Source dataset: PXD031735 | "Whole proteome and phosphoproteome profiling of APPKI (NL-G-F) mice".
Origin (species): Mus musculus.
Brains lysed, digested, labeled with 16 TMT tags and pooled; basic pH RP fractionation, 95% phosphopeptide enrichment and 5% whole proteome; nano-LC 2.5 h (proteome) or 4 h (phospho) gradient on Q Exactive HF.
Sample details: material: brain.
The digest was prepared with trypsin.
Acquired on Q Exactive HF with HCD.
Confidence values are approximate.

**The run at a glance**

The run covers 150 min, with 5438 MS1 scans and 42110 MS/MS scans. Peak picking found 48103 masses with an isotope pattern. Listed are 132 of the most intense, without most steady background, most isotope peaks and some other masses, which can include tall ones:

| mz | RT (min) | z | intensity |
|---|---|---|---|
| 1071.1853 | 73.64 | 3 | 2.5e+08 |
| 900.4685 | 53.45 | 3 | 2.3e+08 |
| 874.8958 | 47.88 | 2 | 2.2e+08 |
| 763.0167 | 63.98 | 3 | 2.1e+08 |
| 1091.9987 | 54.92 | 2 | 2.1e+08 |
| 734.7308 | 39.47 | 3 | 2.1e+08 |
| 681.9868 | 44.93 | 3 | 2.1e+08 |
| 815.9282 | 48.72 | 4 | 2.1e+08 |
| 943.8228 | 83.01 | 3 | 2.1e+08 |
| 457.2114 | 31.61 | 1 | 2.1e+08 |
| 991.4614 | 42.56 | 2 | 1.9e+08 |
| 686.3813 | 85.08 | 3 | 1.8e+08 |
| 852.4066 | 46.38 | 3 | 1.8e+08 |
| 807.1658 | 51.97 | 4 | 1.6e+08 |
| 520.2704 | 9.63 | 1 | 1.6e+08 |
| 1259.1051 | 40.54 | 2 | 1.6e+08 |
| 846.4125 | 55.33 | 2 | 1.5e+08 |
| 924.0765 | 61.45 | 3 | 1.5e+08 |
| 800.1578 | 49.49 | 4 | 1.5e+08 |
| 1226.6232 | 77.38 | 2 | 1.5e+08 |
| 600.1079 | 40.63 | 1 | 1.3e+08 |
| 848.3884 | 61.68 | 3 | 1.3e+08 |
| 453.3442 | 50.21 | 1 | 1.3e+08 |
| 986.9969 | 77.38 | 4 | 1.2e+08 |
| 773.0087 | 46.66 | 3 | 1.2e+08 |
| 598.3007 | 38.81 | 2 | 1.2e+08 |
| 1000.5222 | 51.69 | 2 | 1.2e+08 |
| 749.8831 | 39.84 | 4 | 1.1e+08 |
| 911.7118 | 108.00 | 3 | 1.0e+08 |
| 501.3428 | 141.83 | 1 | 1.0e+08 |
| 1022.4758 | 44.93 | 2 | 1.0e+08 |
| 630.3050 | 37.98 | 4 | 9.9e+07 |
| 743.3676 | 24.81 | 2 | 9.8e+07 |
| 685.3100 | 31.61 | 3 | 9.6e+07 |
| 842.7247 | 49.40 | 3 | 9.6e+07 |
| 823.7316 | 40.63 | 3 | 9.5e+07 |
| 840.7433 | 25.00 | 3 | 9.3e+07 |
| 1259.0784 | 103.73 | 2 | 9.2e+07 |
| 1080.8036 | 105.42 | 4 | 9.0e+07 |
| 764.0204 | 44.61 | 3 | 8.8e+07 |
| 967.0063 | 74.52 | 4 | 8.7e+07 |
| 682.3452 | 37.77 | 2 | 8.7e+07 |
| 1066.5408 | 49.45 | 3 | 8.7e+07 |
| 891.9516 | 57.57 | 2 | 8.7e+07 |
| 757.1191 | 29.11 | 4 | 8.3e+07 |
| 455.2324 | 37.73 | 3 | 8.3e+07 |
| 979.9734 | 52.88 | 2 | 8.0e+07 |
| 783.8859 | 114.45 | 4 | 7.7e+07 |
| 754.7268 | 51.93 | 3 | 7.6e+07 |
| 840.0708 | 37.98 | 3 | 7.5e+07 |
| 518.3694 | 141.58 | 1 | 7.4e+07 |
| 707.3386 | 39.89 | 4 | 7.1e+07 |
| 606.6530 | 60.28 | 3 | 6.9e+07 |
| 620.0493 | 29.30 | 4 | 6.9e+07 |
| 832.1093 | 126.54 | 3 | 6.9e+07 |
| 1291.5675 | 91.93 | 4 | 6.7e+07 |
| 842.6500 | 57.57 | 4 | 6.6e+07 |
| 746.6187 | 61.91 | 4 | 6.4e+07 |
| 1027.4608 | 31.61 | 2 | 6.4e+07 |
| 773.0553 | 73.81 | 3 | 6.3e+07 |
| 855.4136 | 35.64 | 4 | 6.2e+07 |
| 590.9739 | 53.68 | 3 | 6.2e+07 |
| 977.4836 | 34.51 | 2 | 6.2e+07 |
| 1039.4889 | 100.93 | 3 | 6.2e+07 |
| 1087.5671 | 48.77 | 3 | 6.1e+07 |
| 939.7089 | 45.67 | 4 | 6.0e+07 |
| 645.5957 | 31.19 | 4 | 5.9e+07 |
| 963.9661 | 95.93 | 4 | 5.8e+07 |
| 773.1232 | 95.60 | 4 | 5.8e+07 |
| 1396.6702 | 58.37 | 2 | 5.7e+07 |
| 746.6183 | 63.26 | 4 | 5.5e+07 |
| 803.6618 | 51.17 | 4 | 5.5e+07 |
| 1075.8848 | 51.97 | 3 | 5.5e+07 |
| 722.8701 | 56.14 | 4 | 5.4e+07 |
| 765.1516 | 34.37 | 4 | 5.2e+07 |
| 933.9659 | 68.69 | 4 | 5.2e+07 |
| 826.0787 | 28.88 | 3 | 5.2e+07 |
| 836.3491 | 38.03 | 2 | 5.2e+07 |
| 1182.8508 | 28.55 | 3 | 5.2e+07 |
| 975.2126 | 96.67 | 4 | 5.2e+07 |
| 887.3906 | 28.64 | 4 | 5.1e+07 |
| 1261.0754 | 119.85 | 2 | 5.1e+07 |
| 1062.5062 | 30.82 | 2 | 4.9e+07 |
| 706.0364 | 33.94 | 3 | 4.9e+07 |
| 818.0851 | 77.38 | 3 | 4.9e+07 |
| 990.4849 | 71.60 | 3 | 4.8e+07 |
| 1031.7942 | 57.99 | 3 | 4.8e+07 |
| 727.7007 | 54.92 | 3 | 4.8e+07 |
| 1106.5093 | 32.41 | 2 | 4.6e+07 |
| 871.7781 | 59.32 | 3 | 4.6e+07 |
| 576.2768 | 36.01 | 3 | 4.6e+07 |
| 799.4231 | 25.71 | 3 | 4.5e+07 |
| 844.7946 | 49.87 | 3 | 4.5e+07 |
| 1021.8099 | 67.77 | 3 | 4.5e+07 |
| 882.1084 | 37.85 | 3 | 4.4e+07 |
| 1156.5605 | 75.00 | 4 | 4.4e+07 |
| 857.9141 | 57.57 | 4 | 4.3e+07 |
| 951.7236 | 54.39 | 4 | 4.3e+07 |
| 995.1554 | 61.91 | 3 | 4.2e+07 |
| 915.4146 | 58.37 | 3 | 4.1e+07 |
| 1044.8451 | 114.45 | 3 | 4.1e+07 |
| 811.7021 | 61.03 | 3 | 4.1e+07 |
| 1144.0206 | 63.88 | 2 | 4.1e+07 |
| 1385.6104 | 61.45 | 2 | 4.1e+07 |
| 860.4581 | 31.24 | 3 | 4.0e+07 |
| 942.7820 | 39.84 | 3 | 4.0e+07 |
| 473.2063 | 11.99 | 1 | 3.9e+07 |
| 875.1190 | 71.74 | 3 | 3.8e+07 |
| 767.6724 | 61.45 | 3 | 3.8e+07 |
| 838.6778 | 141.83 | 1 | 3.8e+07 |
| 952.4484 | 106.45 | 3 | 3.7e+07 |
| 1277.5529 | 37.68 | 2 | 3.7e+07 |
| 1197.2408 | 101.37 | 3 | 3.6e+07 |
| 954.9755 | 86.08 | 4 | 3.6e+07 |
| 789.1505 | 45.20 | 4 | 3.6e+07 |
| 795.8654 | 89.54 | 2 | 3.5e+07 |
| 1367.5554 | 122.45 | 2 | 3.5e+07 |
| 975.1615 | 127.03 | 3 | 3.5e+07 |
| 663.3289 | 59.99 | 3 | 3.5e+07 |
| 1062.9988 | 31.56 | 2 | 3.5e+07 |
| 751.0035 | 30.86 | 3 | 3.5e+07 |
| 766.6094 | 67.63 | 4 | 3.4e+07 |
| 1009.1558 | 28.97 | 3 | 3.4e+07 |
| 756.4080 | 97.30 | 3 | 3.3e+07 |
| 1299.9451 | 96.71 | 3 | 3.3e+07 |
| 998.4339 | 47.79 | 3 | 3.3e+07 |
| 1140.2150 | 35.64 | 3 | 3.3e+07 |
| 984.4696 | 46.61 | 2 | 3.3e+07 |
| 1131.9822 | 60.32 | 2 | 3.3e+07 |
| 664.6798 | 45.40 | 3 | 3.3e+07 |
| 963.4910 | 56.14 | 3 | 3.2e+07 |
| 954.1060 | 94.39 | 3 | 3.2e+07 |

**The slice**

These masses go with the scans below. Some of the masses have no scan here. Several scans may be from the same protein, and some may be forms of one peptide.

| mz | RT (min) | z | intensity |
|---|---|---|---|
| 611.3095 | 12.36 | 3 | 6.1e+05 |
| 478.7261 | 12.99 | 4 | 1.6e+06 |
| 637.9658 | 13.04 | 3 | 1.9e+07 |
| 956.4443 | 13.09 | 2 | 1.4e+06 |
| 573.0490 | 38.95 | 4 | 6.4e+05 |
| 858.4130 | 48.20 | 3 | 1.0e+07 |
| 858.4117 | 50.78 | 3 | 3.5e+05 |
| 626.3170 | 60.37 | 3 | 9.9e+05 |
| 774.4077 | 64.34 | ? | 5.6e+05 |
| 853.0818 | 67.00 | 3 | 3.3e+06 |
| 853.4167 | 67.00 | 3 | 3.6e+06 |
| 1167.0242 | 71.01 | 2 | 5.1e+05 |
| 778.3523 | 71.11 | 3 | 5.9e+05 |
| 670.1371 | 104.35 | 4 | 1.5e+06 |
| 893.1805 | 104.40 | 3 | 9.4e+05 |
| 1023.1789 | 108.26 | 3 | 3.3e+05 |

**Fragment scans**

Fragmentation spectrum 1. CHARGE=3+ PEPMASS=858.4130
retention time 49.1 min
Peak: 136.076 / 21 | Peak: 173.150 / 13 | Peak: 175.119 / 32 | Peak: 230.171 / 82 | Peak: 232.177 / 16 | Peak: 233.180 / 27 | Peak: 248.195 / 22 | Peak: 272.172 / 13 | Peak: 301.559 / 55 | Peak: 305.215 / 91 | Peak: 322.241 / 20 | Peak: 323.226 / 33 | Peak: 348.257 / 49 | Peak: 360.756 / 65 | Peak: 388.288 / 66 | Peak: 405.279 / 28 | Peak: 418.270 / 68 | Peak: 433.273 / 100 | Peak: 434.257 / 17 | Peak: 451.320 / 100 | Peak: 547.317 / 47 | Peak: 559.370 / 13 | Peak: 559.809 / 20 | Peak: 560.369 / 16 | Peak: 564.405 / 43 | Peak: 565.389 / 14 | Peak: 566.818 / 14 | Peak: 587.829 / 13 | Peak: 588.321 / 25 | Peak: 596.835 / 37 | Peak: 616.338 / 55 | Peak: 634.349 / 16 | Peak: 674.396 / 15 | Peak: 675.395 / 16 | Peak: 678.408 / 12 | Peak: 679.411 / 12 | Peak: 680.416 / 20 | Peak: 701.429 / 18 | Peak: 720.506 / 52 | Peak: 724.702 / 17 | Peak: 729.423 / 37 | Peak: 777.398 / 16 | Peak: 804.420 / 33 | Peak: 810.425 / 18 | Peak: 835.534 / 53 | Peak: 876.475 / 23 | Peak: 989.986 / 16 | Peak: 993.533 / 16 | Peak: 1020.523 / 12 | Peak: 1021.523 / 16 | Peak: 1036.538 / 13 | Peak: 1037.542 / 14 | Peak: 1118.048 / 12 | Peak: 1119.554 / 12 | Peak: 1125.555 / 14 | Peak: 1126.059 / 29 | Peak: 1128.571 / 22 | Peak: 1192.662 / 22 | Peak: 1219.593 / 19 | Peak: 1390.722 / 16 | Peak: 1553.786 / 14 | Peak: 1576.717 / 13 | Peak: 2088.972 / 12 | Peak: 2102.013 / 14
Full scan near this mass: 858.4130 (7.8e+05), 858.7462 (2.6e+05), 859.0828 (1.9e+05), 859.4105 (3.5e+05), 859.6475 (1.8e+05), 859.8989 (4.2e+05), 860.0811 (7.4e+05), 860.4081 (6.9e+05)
Rank 1: [TMTpro]-QNSLEY[Phospho]M[Oxidation]DQNDDRLK[TMTpro]
Estimated confidence: fairly high
Runners-up: [TMTpro]-QNS[Phospho]LEYM[Oxidation]DQNDDRLK[TMTpro] - very low
Source protein: Hepatic and glial cell adhesion molecule (Hepacam, Q640R3)
Peak identities (top candidate): 451.320 (y1), 564.405 (y2), 720.506 (y3), 360.756 (y3 2+), 835.534 (y4), 418.270 (y4 2+), 1192.662 (y7), 596.835 (y7 2+), 433.273 (b1), 547.317 (b2), 634.349 (b3), 876.475 (b5), 587.829 (y7-H2O 2+), 588.321 (y7-NH3 2+), 1390.722 (y9-CH4SO), 616.338 (b3-H2O), 729.423 (b4-H2O), 405.279 (a1), 136.076 (imm Y), 305.215 (whole tag)

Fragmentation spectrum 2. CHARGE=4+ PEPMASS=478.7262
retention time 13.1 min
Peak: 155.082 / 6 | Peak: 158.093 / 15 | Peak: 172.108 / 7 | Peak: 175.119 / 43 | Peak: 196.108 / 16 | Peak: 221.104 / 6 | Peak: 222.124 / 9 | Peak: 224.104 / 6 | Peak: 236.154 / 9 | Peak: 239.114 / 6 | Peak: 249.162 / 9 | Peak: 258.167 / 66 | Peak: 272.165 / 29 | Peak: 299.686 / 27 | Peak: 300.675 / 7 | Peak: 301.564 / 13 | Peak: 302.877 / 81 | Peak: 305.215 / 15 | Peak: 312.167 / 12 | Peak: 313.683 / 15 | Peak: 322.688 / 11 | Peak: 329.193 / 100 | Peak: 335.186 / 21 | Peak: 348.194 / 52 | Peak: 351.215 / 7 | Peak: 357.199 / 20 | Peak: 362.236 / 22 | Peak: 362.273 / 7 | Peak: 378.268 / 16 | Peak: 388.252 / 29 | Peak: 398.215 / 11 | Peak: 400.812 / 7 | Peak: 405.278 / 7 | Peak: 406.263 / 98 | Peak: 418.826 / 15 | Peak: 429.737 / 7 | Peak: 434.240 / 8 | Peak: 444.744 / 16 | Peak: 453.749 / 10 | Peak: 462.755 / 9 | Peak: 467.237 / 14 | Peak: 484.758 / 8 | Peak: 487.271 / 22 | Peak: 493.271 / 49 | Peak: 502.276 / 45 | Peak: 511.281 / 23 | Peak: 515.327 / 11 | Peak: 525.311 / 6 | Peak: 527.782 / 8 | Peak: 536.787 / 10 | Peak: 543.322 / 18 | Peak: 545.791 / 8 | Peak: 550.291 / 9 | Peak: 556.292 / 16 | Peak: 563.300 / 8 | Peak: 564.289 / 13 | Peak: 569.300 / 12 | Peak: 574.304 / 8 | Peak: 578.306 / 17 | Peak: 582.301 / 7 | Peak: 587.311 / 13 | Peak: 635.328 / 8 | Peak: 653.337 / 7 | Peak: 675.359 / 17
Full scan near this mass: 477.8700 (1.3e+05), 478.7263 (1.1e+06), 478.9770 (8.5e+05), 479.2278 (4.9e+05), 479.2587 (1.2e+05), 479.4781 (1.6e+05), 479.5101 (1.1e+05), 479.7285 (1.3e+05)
Rank 1: [TMTpro]-THTS[Phospho]PPRAPSS[Phospho]PGR
Estimated confidence: low
Runners-up: [TMTpro]-THT[Phospho]SPPRAPSS[Phospho]PGR - very low; [TMTpro]-THTS[Phospho]PPRAPS[Phospho]SPGR - very low; [TMTpro]-THT[Phospho]SPPRAPS[Phospho]SPGR - very low
Source protein: Hepatic and glial cell adhesion molecule (Hepacam, Q640R3)
Peak identities (top candidate): 175.119 (y1), 329.193 (y3), 406.263 (b1), 543.322 (b2), 272.165 (b2 2+), 322.688 (b3 2+), 158.093 (y1-NH3), 312.167 (y3-NH3), 398.215 (y4-H3PO4), 582.301 (y6-H3PO4), 653.337 (y7-H3PO4), 453.749 (y9-H3PO4 2+), 502.276 (y10-H3PO4 2+), 525.311 (b2-H2O), 313.683 (b3-H2O 2+), 357.199 (b4-H3PO4 2+), 378.268 (a1), 515.327 (a2), 351.215 (PPR internal), 305.215 (whole tag)

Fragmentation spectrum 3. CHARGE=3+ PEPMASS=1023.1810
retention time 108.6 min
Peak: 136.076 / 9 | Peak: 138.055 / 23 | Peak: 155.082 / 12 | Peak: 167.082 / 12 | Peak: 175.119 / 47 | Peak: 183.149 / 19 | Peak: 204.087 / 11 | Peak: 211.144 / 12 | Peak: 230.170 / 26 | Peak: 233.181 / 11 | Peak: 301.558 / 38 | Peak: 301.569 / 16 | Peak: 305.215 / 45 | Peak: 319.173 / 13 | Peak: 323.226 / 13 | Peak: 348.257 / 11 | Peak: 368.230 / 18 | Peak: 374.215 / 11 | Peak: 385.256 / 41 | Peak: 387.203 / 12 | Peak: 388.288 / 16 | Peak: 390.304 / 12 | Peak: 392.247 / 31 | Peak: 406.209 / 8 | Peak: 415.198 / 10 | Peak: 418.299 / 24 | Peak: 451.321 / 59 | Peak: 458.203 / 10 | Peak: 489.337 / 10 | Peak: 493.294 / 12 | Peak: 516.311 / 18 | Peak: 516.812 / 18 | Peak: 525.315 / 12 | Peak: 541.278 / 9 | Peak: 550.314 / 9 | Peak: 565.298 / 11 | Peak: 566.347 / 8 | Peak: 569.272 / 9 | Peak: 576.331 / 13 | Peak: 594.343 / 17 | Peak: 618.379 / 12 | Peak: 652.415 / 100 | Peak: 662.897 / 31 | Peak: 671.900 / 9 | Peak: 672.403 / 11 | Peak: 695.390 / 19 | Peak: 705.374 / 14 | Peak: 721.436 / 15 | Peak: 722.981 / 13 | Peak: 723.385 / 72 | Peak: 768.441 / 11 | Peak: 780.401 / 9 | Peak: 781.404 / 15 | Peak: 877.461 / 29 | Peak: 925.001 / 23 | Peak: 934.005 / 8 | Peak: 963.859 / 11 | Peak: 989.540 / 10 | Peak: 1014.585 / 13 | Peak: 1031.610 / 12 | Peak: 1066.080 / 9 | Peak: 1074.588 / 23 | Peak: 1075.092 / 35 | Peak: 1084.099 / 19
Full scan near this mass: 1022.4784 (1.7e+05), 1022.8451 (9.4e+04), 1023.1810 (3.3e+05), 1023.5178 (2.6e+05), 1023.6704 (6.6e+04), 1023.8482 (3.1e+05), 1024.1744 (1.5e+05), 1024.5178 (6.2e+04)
Rank 1: [TMTpro]-STTEPGPPGYSVS[Phospho]PPVPGRS[Phospho]PGLPIR picked at isotope +1
Estimated confidence: low
Runners-up: [TMTpro]-STTEPGPPGYS[Phospho]VSPPVPGRS[Phospho]PGLPIR picked at isotope +1 - very low; [TMTpro]-STTEPGPPGY[Phospho]SVSPPVPGRS[Phospho]PGLPIR picked at isotope +1 - very low
Source protein: Hepatic and glial cell adhesion molecule (Hepacam, Q640R3)
Peak identities (top candidate): 175.119 (y1), 385.256 (y3), 652.415 (y6), 565.298 (y10 2+), 392.247 (b1), 493.294 (b2), 594.343 (b3), 723.385 (b4), 877.461 (b6), 368.230 (y3-NH3), 721.436 (y7-H3PO4), 1031.610 (y10-H3PO4), 516.311 (y10-H3PO4 2+), 662.897 (y13-H3PO4 2+), 576.331 (b3-H2O), 705.374 (b4-H2O), 566.347 (a3), 695.390 (a4), 155.082 (PG internal), 183.149 (LP-CO internal), 211.144 (LP internal), 406.209 (PGPPG internal), 415.198 (PPGY internal), 569.272 (PGPPGY internal), 136.076 (imm Y), 305.215 (whole tag), 516.812 (y10-H3PO4 2+ M+1)

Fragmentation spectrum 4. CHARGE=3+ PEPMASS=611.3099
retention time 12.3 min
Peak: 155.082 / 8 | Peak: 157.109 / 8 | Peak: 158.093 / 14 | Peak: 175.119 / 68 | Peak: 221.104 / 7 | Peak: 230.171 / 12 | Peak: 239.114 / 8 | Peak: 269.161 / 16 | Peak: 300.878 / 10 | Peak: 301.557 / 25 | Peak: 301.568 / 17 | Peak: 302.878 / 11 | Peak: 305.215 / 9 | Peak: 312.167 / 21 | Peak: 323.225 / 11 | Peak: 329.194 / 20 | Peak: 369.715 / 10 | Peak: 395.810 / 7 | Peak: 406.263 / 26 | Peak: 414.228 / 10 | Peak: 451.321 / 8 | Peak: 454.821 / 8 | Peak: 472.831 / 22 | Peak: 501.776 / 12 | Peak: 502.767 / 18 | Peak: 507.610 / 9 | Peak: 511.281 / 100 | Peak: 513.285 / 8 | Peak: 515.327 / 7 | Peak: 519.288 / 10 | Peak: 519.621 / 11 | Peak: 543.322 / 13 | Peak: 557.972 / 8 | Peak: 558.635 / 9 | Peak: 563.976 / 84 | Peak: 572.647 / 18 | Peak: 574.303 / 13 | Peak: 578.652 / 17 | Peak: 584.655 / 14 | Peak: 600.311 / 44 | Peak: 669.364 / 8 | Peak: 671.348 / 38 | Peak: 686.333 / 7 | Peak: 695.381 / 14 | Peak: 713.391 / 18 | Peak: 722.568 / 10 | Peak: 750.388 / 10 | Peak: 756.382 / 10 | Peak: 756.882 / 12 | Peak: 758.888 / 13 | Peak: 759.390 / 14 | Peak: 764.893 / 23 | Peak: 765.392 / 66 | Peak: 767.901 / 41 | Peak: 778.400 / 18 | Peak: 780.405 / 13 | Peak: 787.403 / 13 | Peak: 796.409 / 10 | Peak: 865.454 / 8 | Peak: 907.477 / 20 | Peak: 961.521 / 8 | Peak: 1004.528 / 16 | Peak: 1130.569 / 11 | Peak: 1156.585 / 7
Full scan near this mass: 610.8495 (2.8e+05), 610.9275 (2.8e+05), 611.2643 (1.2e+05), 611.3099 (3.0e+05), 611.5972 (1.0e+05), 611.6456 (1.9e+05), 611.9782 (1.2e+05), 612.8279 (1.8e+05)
Rank 1: [TMTpro]-THTS[Phospho]PPRAPSSPGR
Estimated confidence: medium
Runners-up: [TMTpro]-THT[Phospho]SPPRAPSSPGR - very low
Source protein: Hepatic and glial cell adhesion molecule (Hepacam, Q640R3)
Peak identities (top candidate): 175.119 (y1), 329.194 (y3), 600.311 (y6), 671.348 (y7), 414.228 (y8 2+), 511.281 (y10 2+), 406.263 (b1), 543.322 (b2), 157.109 (y1-H2O), 158.093 (y1-NH3), 312.167 (y3-NH3), 907.477 (y9-NH3), 1004.528 (y10-NH3), 502.767 (y10-NH3 2+), 713.391 (b4-H3PO4), 515.327 (a2), 578.652 (precursor-H3PO4 3+), 305.215 (whole tag)

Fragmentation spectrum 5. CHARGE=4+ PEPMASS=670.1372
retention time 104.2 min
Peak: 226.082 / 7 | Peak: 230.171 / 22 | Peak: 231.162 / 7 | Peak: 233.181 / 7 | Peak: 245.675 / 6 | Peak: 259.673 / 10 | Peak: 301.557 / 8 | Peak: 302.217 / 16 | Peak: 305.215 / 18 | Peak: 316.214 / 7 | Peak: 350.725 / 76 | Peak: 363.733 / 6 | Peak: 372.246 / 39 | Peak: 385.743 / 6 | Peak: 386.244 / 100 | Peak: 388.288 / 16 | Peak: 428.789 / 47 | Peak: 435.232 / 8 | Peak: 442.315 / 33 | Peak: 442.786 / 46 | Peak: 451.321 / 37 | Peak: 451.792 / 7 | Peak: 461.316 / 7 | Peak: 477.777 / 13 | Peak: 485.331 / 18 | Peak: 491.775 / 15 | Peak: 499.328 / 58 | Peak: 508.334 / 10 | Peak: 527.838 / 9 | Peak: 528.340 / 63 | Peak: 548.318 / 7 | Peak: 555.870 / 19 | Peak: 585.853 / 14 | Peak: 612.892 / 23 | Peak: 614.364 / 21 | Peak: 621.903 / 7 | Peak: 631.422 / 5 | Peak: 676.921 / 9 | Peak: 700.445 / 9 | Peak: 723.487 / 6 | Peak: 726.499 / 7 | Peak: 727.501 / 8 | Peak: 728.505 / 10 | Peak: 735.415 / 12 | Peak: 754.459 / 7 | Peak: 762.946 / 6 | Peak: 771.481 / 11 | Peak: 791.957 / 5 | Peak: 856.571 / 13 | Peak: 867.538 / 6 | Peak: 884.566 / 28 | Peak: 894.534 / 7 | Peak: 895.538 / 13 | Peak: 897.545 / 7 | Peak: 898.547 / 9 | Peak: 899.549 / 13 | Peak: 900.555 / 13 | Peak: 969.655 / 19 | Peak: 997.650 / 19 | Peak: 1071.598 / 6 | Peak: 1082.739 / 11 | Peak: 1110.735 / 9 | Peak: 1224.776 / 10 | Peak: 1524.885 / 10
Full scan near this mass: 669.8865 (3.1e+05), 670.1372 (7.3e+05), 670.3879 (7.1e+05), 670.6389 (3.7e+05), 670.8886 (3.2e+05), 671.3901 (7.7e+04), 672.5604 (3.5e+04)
Rank 1: [TMTpro]-RGIS[Phospho]ALLLNQGN[Deamidated]GDK[TMTpro]K[TMTpro]
Estimated confidence: fairly high
Source protein: Sodium/calcium exchanger 2 (Slc8a2, Q8K596)
Peak identities: 451.321 (y1), 442.315 (y2 2+), 528.340 (y4 2+), 585.853 (y5 2+), 614.364 (y6 2+), 735.415 (y8 2+), 791.957 (y9 2+), 461.316 (b1), 231.162 (b1 2+), 259.673 (b2 2+), 631.422 (b3), 316.214 (b3 2+), 435.232 (b5 2+), 491.775 (b6 2+), 548.318 (b7 2+), 1071.598 (y14-H2O 2+), 700.445 (b4-H3PO4), 350.725 (b4-H3PO4 2+), 771.481 (b5-H3PO4), 386.244 (b5-H3PO4 2+), 884.566 (b6-H3PO4), 442.786 (b6-H3PO4 2+), 997.650 (b7-H3PO4), 499.328 (b7-H3PO4 2+), 1110.735 (b8-H3PO4), 555.870 (b8-H3PO4 2+), 1224.776 (b9-H3PO4), 612.892 (b9-H3PO4 2+), 676.921 (b10-H3PO4 2+), 1524.885 (b12-H3PO4), 762.946 (b12-H3PO4 2+), 305.215 (whole tag)

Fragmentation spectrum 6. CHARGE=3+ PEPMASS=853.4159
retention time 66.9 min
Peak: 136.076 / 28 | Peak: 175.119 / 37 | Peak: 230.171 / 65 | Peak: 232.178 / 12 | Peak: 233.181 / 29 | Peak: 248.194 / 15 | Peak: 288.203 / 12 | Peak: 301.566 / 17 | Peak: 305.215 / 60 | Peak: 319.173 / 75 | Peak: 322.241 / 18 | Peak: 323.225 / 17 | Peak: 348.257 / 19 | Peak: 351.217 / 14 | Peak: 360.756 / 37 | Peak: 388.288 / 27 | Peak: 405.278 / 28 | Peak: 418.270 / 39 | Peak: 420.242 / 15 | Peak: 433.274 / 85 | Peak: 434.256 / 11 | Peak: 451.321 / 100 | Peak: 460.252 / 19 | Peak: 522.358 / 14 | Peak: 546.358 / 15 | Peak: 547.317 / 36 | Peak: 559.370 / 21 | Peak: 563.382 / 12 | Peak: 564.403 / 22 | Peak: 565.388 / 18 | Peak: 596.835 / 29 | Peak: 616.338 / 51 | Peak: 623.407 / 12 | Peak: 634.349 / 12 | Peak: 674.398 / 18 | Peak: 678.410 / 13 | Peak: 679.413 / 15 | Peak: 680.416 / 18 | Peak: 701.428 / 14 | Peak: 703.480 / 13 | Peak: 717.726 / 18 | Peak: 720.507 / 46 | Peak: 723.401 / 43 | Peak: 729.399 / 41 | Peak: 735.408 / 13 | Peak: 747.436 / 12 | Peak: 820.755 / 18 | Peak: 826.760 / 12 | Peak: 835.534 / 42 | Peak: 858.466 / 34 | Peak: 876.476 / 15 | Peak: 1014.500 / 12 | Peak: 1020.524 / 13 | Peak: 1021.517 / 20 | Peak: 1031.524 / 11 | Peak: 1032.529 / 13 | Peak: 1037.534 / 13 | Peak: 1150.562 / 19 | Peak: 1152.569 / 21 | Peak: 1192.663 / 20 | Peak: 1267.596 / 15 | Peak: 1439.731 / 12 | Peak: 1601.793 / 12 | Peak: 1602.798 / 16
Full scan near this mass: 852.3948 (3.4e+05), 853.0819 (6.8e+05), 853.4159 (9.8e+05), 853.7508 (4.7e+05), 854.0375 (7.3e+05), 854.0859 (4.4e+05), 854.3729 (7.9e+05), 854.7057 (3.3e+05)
Rank 1: [TMTpro]-QNS[Phospho]LEYMDQNDDRLK[TMTpro] picked at isotope +1
Estimated confidence: medium
Runners-up: [TMTpro]-QNSLEY[Phospho]MDQNDDRLK[TMTpro] picked at isotope +1 - very low
Source protein: Hepatic and glial cell adhesion molecule (Hepacam, Q640R3)
Peak identities (top candidate): 451.321 (y1), 564.403 (y2), 720.507 (y3), 360.756 (y3 2+), 835.534 (y4), 418.270 (y4 2+), 1192.663 (y7), 596.835 (y7 2+), 1601.793 (y10), 433.274 (b1), 547.317 (b2), 703.480 (y3-NH3), 616.338 (b3-H3PO4), 858.466 (b5-H3PO4), 1152.569 (b7-H3PO4), 1267.596 (b8-H3PO4), 405.278 (a1), 136.076 (imm Y), 305.215 (whole tag), 1602.798 (y10 M+1)

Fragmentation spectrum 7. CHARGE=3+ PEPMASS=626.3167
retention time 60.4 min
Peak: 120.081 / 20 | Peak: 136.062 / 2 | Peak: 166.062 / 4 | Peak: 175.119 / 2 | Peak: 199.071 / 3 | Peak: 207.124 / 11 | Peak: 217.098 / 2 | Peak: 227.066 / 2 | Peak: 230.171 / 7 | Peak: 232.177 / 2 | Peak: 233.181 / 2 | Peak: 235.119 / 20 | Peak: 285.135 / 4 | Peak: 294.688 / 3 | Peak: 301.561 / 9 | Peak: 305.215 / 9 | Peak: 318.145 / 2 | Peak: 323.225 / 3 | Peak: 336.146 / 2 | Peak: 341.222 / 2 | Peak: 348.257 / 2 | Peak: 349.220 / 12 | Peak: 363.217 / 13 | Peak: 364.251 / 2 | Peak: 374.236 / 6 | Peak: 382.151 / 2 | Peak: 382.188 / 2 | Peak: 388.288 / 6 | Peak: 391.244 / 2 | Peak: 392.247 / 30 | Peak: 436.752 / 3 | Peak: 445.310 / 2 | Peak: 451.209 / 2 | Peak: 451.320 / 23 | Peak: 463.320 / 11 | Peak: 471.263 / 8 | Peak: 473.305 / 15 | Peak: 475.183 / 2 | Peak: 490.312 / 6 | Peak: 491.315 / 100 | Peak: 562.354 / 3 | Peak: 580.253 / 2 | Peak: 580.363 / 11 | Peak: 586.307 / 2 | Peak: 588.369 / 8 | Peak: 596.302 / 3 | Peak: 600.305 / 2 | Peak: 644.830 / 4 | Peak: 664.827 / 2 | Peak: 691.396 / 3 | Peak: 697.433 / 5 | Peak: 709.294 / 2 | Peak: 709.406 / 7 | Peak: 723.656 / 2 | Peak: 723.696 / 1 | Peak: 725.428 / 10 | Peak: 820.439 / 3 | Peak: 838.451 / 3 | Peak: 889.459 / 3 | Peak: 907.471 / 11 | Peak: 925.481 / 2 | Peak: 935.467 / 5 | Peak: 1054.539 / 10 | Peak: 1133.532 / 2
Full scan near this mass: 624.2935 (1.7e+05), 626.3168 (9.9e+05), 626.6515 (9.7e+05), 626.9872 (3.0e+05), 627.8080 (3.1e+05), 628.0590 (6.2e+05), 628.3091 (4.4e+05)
Rank 1: [TMTpro]-SVPHFS[Phospho]EEEK[TMTpro]
Estimated confidence: high
Source protein: Neuroendocrine protein 7B2 (Scg5, P12961)
Peak identities: 451.320 (y1), 580.363 (y2), 709.406 (y3), 838.451 (y4), 392.247 (b1), 491.315 (b2), 588.369 (b3), 725.428 (b4), 363.217 (b4 2+), 436.752 (b5 2+), 562.354 (y2-H2O), 691.396 (y3-H2O), 820.439 (y4-H2O), 907.471 (y5-H3PO4), 1054.539 (y6-H3PO4), 596.302 (y7-H3PO4 2+), 644.830 (y8-H3PO4 2+), 473.305 (b2-H2O), 471.263 (b6-H3PO4 2+), 600.305 (b8-H3PO4 2+), 664.827 (b9-H3PO4 2+), 364.251 (a1), 463.320 (a2), 697.433 (a4), 207.124 (PH-CO internal), 235.119 (PH internal), 285.135 (HF internal), 382.188 (PHF internal), 120.081 (imm F), 305.215 (whole tag)

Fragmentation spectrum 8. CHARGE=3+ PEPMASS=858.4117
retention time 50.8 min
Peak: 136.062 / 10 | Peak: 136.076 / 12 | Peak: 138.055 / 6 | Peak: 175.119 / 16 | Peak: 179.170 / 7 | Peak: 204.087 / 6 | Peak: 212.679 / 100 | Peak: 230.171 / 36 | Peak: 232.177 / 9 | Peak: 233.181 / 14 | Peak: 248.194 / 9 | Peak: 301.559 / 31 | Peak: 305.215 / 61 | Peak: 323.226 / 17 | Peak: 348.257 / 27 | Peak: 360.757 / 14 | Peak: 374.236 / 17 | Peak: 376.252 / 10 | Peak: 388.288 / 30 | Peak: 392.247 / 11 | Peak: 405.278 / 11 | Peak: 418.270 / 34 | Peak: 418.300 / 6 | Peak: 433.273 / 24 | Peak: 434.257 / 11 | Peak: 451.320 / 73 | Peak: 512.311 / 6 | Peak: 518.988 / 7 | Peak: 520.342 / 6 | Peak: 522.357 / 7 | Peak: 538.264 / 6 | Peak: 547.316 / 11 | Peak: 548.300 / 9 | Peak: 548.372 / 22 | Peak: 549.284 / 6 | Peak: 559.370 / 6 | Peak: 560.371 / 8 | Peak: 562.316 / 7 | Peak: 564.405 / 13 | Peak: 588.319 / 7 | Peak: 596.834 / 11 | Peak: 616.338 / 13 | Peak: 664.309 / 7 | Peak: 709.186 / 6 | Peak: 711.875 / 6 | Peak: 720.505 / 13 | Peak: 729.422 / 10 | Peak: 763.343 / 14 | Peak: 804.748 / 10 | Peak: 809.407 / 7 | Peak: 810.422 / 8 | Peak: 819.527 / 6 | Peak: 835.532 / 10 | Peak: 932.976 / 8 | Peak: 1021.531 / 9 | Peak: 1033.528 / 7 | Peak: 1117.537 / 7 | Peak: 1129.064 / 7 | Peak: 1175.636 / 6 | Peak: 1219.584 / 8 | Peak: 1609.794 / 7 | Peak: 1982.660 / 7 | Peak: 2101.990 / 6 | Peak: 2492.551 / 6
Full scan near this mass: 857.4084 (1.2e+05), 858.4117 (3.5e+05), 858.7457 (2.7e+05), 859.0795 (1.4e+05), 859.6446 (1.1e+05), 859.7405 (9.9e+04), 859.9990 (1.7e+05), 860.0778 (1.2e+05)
Same precursor as scan 1, but 2 min later. A modification may sit on another residue here, which would move the fragments between the two sites. The peaks in common include scan 1's b2, y1, y2, y3, y3 2+, y4, y4 2+ and y7 2+.
Rank 1: [TMTpro]-QNS[Phospho]LEYM[Oxidation]DQNDDRLK[TMTpro]
Estimated confidence: high
Source protein: Hepatic and glial cell adhesion molecule (Hepacam, Q640R3)
Peak identities: 451.320 (y1), 564.405 (y2), 720.505 (y3), 360.757 (y3 2+), 835.532 (y4), 418.270 (y4 2+), 596.834 (y7 2+), 433.273 (b1), 547.316 (b2), 1175.636 (y7-NH3), 588.319 (y7-NH3 2+), 616.338 (b3-H3PO4), 729.422 (b4-H3PO4), 1021.531 (b6-H3PO4), 405.278 (a1), 136.076 (imm Y), 305.215 (whole tag)

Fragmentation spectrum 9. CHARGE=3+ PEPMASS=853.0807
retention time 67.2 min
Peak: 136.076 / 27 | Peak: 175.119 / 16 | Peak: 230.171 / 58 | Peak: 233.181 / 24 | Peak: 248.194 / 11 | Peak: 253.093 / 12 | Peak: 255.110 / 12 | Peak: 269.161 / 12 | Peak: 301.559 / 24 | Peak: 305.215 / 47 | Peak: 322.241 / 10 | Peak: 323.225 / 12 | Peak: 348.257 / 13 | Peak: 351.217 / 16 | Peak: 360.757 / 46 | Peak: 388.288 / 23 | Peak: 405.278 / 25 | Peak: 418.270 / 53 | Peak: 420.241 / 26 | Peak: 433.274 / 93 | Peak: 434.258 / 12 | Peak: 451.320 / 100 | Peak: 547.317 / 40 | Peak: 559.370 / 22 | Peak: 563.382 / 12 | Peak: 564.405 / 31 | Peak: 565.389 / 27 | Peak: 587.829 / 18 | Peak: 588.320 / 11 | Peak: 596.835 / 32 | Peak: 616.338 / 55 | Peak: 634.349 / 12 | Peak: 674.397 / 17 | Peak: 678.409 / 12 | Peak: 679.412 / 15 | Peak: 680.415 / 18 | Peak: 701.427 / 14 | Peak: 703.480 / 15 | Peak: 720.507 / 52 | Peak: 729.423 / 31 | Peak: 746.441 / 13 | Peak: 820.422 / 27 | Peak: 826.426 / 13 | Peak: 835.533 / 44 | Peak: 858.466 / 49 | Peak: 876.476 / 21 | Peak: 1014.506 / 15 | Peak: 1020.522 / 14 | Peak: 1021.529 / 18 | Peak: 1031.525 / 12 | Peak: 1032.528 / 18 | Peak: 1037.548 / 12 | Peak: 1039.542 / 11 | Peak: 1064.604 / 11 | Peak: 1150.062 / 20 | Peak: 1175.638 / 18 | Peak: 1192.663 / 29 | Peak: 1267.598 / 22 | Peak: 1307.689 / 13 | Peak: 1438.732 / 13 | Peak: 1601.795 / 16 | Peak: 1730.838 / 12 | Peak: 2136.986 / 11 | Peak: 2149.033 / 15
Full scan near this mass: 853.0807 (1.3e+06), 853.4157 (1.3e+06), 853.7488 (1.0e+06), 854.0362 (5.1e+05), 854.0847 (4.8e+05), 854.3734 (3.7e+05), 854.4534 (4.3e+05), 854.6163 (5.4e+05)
Against scan 8, the neutral mass is about 15.99 Da lighter. Shared peaks include that scan's b2, y1, y2, y3, y3 2+, y4, y4 2+ and y7 2+.
Rank 1: [TMTpro]-QNS[Phospho]LEYMDQNDDRLK[TMTpro]
Estimated confidence: high
Source protein: Hepatic and glial cell adhesion molecule (Hepacam, Q640R3)
Peak identities: 451.320 (y1), 564.405 (y2), 720.507 (y3), 360.757 (y3 2+), 835.533 (y4), 418.270 (y4 2+), 1064.604 (y6), 1192.663 (y7), 596.835 (y7 2+), 1307.689 (y8), 1438.732 (y9), 1601.795 (y10), 1730.838 (y11), 433.274 (b1), 547.317 (b2), 703.480 (y3-NH3), 1175.638 (y7-NH3), 587.829 (y7-H2O 2+), 588.320 (y7-NH3 2+), 616.338 (b3-H3PO4), 729.423 (b4-H3PO4), 858.466 (b5-H3PO4), 1021.529 (b6-H3PO4), 1267.598 (b8-H3PO4), 405.278 (a1), 820.422 (precursor-H3PO4 3+), 136.076 (imm Y), 305.215 (whole tag)

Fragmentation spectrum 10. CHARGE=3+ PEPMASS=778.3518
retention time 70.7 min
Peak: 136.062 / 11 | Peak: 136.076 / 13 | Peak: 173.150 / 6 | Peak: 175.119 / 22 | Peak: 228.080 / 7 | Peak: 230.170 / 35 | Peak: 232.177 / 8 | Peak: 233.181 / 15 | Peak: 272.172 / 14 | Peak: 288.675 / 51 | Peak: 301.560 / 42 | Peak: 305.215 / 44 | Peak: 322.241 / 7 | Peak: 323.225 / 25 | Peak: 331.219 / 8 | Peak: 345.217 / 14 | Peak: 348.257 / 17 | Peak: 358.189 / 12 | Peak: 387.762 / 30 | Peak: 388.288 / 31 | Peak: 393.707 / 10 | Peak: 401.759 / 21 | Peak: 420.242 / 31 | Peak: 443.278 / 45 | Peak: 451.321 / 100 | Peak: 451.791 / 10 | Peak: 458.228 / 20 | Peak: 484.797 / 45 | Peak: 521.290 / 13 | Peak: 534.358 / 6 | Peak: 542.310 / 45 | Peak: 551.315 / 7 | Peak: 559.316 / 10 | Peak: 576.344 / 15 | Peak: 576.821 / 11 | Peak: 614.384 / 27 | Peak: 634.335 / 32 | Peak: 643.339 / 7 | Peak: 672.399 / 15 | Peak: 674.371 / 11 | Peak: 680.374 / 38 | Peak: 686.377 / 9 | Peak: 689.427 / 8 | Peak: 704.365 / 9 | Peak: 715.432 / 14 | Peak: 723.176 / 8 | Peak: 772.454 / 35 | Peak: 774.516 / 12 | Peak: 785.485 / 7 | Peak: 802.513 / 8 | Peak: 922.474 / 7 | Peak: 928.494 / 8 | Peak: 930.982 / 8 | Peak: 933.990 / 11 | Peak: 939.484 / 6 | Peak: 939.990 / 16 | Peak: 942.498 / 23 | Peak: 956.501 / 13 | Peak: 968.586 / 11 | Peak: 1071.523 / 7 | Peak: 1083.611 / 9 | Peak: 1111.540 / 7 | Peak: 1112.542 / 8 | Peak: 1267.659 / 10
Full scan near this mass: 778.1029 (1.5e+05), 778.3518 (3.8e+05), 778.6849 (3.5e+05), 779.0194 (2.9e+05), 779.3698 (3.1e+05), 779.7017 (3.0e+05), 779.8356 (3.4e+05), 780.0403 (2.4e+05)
Rank 1: [TMTpro]-DRLIT[Phospho]T[Phospho]DS[Phospho]DGTYK[TMTpro]
Estimated confidence: high
Source protein: UPF0606 protein KIAA1549 (Kiaa1549, Q68FD9)
Peak identities: 451.321 (y1), 614.384 (y2), 715.432 (y3), 772.454 (y4), 420.242 (b1), 576.344 (b2), 288.675 (b2 2+), 689.427 (b3), 345.217 (b3 2+), 802.513 (b4), 401.759 (b4 2+), 956.501 (y6-H3PO4), 1071.523 (y7-H3PO4), 559.316 (b2-NH3), 672.399 (b3-NH3), 785.485 (b4-NH3), 443.278 (b5-H3PO4 2+), 774.516 (a4), 136.076 (imm Y), 305.215 (whole tag)

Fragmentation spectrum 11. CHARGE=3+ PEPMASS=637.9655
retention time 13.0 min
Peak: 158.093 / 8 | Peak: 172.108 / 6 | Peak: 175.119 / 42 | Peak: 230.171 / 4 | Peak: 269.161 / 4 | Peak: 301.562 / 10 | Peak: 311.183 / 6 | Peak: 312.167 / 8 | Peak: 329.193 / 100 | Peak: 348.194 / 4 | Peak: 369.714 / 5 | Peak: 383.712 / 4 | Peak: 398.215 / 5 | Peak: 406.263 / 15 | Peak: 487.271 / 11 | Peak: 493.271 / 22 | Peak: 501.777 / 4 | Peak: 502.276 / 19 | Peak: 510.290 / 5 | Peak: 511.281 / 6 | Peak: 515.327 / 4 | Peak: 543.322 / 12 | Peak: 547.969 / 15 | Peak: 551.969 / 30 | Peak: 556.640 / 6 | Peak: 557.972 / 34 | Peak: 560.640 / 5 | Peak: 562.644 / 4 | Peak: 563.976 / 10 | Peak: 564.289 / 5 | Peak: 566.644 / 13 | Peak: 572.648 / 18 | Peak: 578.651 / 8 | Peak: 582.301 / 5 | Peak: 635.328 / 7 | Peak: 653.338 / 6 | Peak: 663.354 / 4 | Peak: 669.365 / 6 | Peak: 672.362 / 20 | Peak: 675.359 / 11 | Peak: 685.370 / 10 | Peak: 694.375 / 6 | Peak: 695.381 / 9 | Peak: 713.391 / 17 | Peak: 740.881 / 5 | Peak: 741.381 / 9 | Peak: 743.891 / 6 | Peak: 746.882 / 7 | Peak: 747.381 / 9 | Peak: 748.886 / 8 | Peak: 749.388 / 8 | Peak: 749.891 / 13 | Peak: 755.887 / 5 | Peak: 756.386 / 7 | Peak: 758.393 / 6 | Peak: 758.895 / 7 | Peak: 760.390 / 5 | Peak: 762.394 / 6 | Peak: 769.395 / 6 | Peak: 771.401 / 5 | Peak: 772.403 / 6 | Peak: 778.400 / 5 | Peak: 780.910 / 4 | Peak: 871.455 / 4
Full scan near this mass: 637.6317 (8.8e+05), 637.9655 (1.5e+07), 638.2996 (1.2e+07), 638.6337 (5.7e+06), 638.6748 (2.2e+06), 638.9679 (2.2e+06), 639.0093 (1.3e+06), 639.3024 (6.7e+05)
Rank 1: [TMTpro]-THTS[Phospho]PPRAPSS[Phospho]PGR
Estimated confidence: fairly high
Runners-up: [TMTpro]-THT[Phospho]SPPRAPSS[Phospho]PGR - very low
Source protein: Hepatic and glial cell adhesion molecule (Hepacam, Q640R3)
Peak identities (top candidate): 175.119 (y1), 329.193 (y3), 406.263 (b1), 543.322 (b2), 158.093 (y1-NH3), 311.183 (y3-H2O), 312.167 (y3-NH3), 398.215 (y4-H3PO4), 582.301 (y6-H3PO4), 653.338 (y7-H3PO4), 502.276 (y10-H3PO4 2+), 713.391 (b4-H3PO4), 515.327 (a2)

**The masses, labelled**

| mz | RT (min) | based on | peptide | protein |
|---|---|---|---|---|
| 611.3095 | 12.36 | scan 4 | [TMTpro]-THTS[Phospho]PPRAPSSPGR (site uncertain) | Hepacam |
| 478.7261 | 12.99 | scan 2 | [TMTpro]-THTS[Phospho]PPRAPSS[Phospho]PGR (site uncertain) | Hepacam |
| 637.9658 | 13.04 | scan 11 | [TMTpro]-THTS[Phospho]PPRAPSS[Phospho]PGR (site uncertain) | Hepacam |
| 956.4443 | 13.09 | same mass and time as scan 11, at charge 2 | [TMTpro]-THTS[Phospho]PPRAPSS[Phospho]PGR (site uncertain) | Hepacam |
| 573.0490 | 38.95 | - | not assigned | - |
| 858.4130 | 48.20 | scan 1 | [TMTpro]-QNSLEY[Phospho]M[Oxidation]DQNDDRLK[TMTpro] (site uncertain) | Hepacam |
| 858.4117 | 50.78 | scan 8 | [TMTpro]-QNS[Phospho]LEYM[Oxidation]DQNDDRLK[TMTpro] | Hepacam |
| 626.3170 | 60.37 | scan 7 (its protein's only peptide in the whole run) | [TMTpro]-SVPHFS[Phospho]EEEK[TMTpro] | Scg5 (rests on one peptide) |
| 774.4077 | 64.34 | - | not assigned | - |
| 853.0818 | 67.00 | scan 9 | [TMTpro]-QNS[Phospho]LEYMDQNDDRLK[TMTpro] | Hepacam |
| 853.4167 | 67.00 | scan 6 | [TMTpro]-QNS[Phospho]LEYMDQNDDRLK[TMTpro] picked at isotope +1 (site uncertain) | Hepacam |
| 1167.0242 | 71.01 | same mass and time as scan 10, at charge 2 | [TMTpro]-DRLIT[Phospho]T[Phospho]DS[Phospho]DGTYK[TMTpro] | Kiaa1549 |
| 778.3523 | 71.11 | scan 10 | [TMTpro]-DRLIT[Phospho]T[Phospho]DS[Phospho]DGTYK[TMTpro] | Kiaa1549 |
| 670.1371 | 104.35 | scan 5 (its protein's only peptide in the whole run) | [TMTpro]-RGIS[Phospho]ALLLNQGN[Deamidated]GDK[TMTpro]K[TMTpro] | Slc8a2 (rests on one peptide) |
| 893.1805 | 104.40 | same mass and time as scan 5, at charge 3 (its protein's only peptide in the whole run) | [TMTpro]-RGIS[Phospho]ALLLNQGN[Deamidated]GDK[TMTpro]K[TMTpro] | Slc8a2 (rests on one peptide) |
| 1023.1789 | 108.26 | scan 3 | [TMTpro]-STTEPGPPGYSVS[Phospho]PPVPGRS[Phospho]PGLPIR picked at isotope +1 (site uncertain) | Hepacam |

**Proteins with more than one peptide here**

- Scans 1, 2, 3, 4, 6, 8, 9 and 11: 3 peptides of Hepatic and glial cell adhesion molecule (Hepacam, Q640R3). These scans cover residues 278-292, 333-358 and 376-389 of its 418 residues.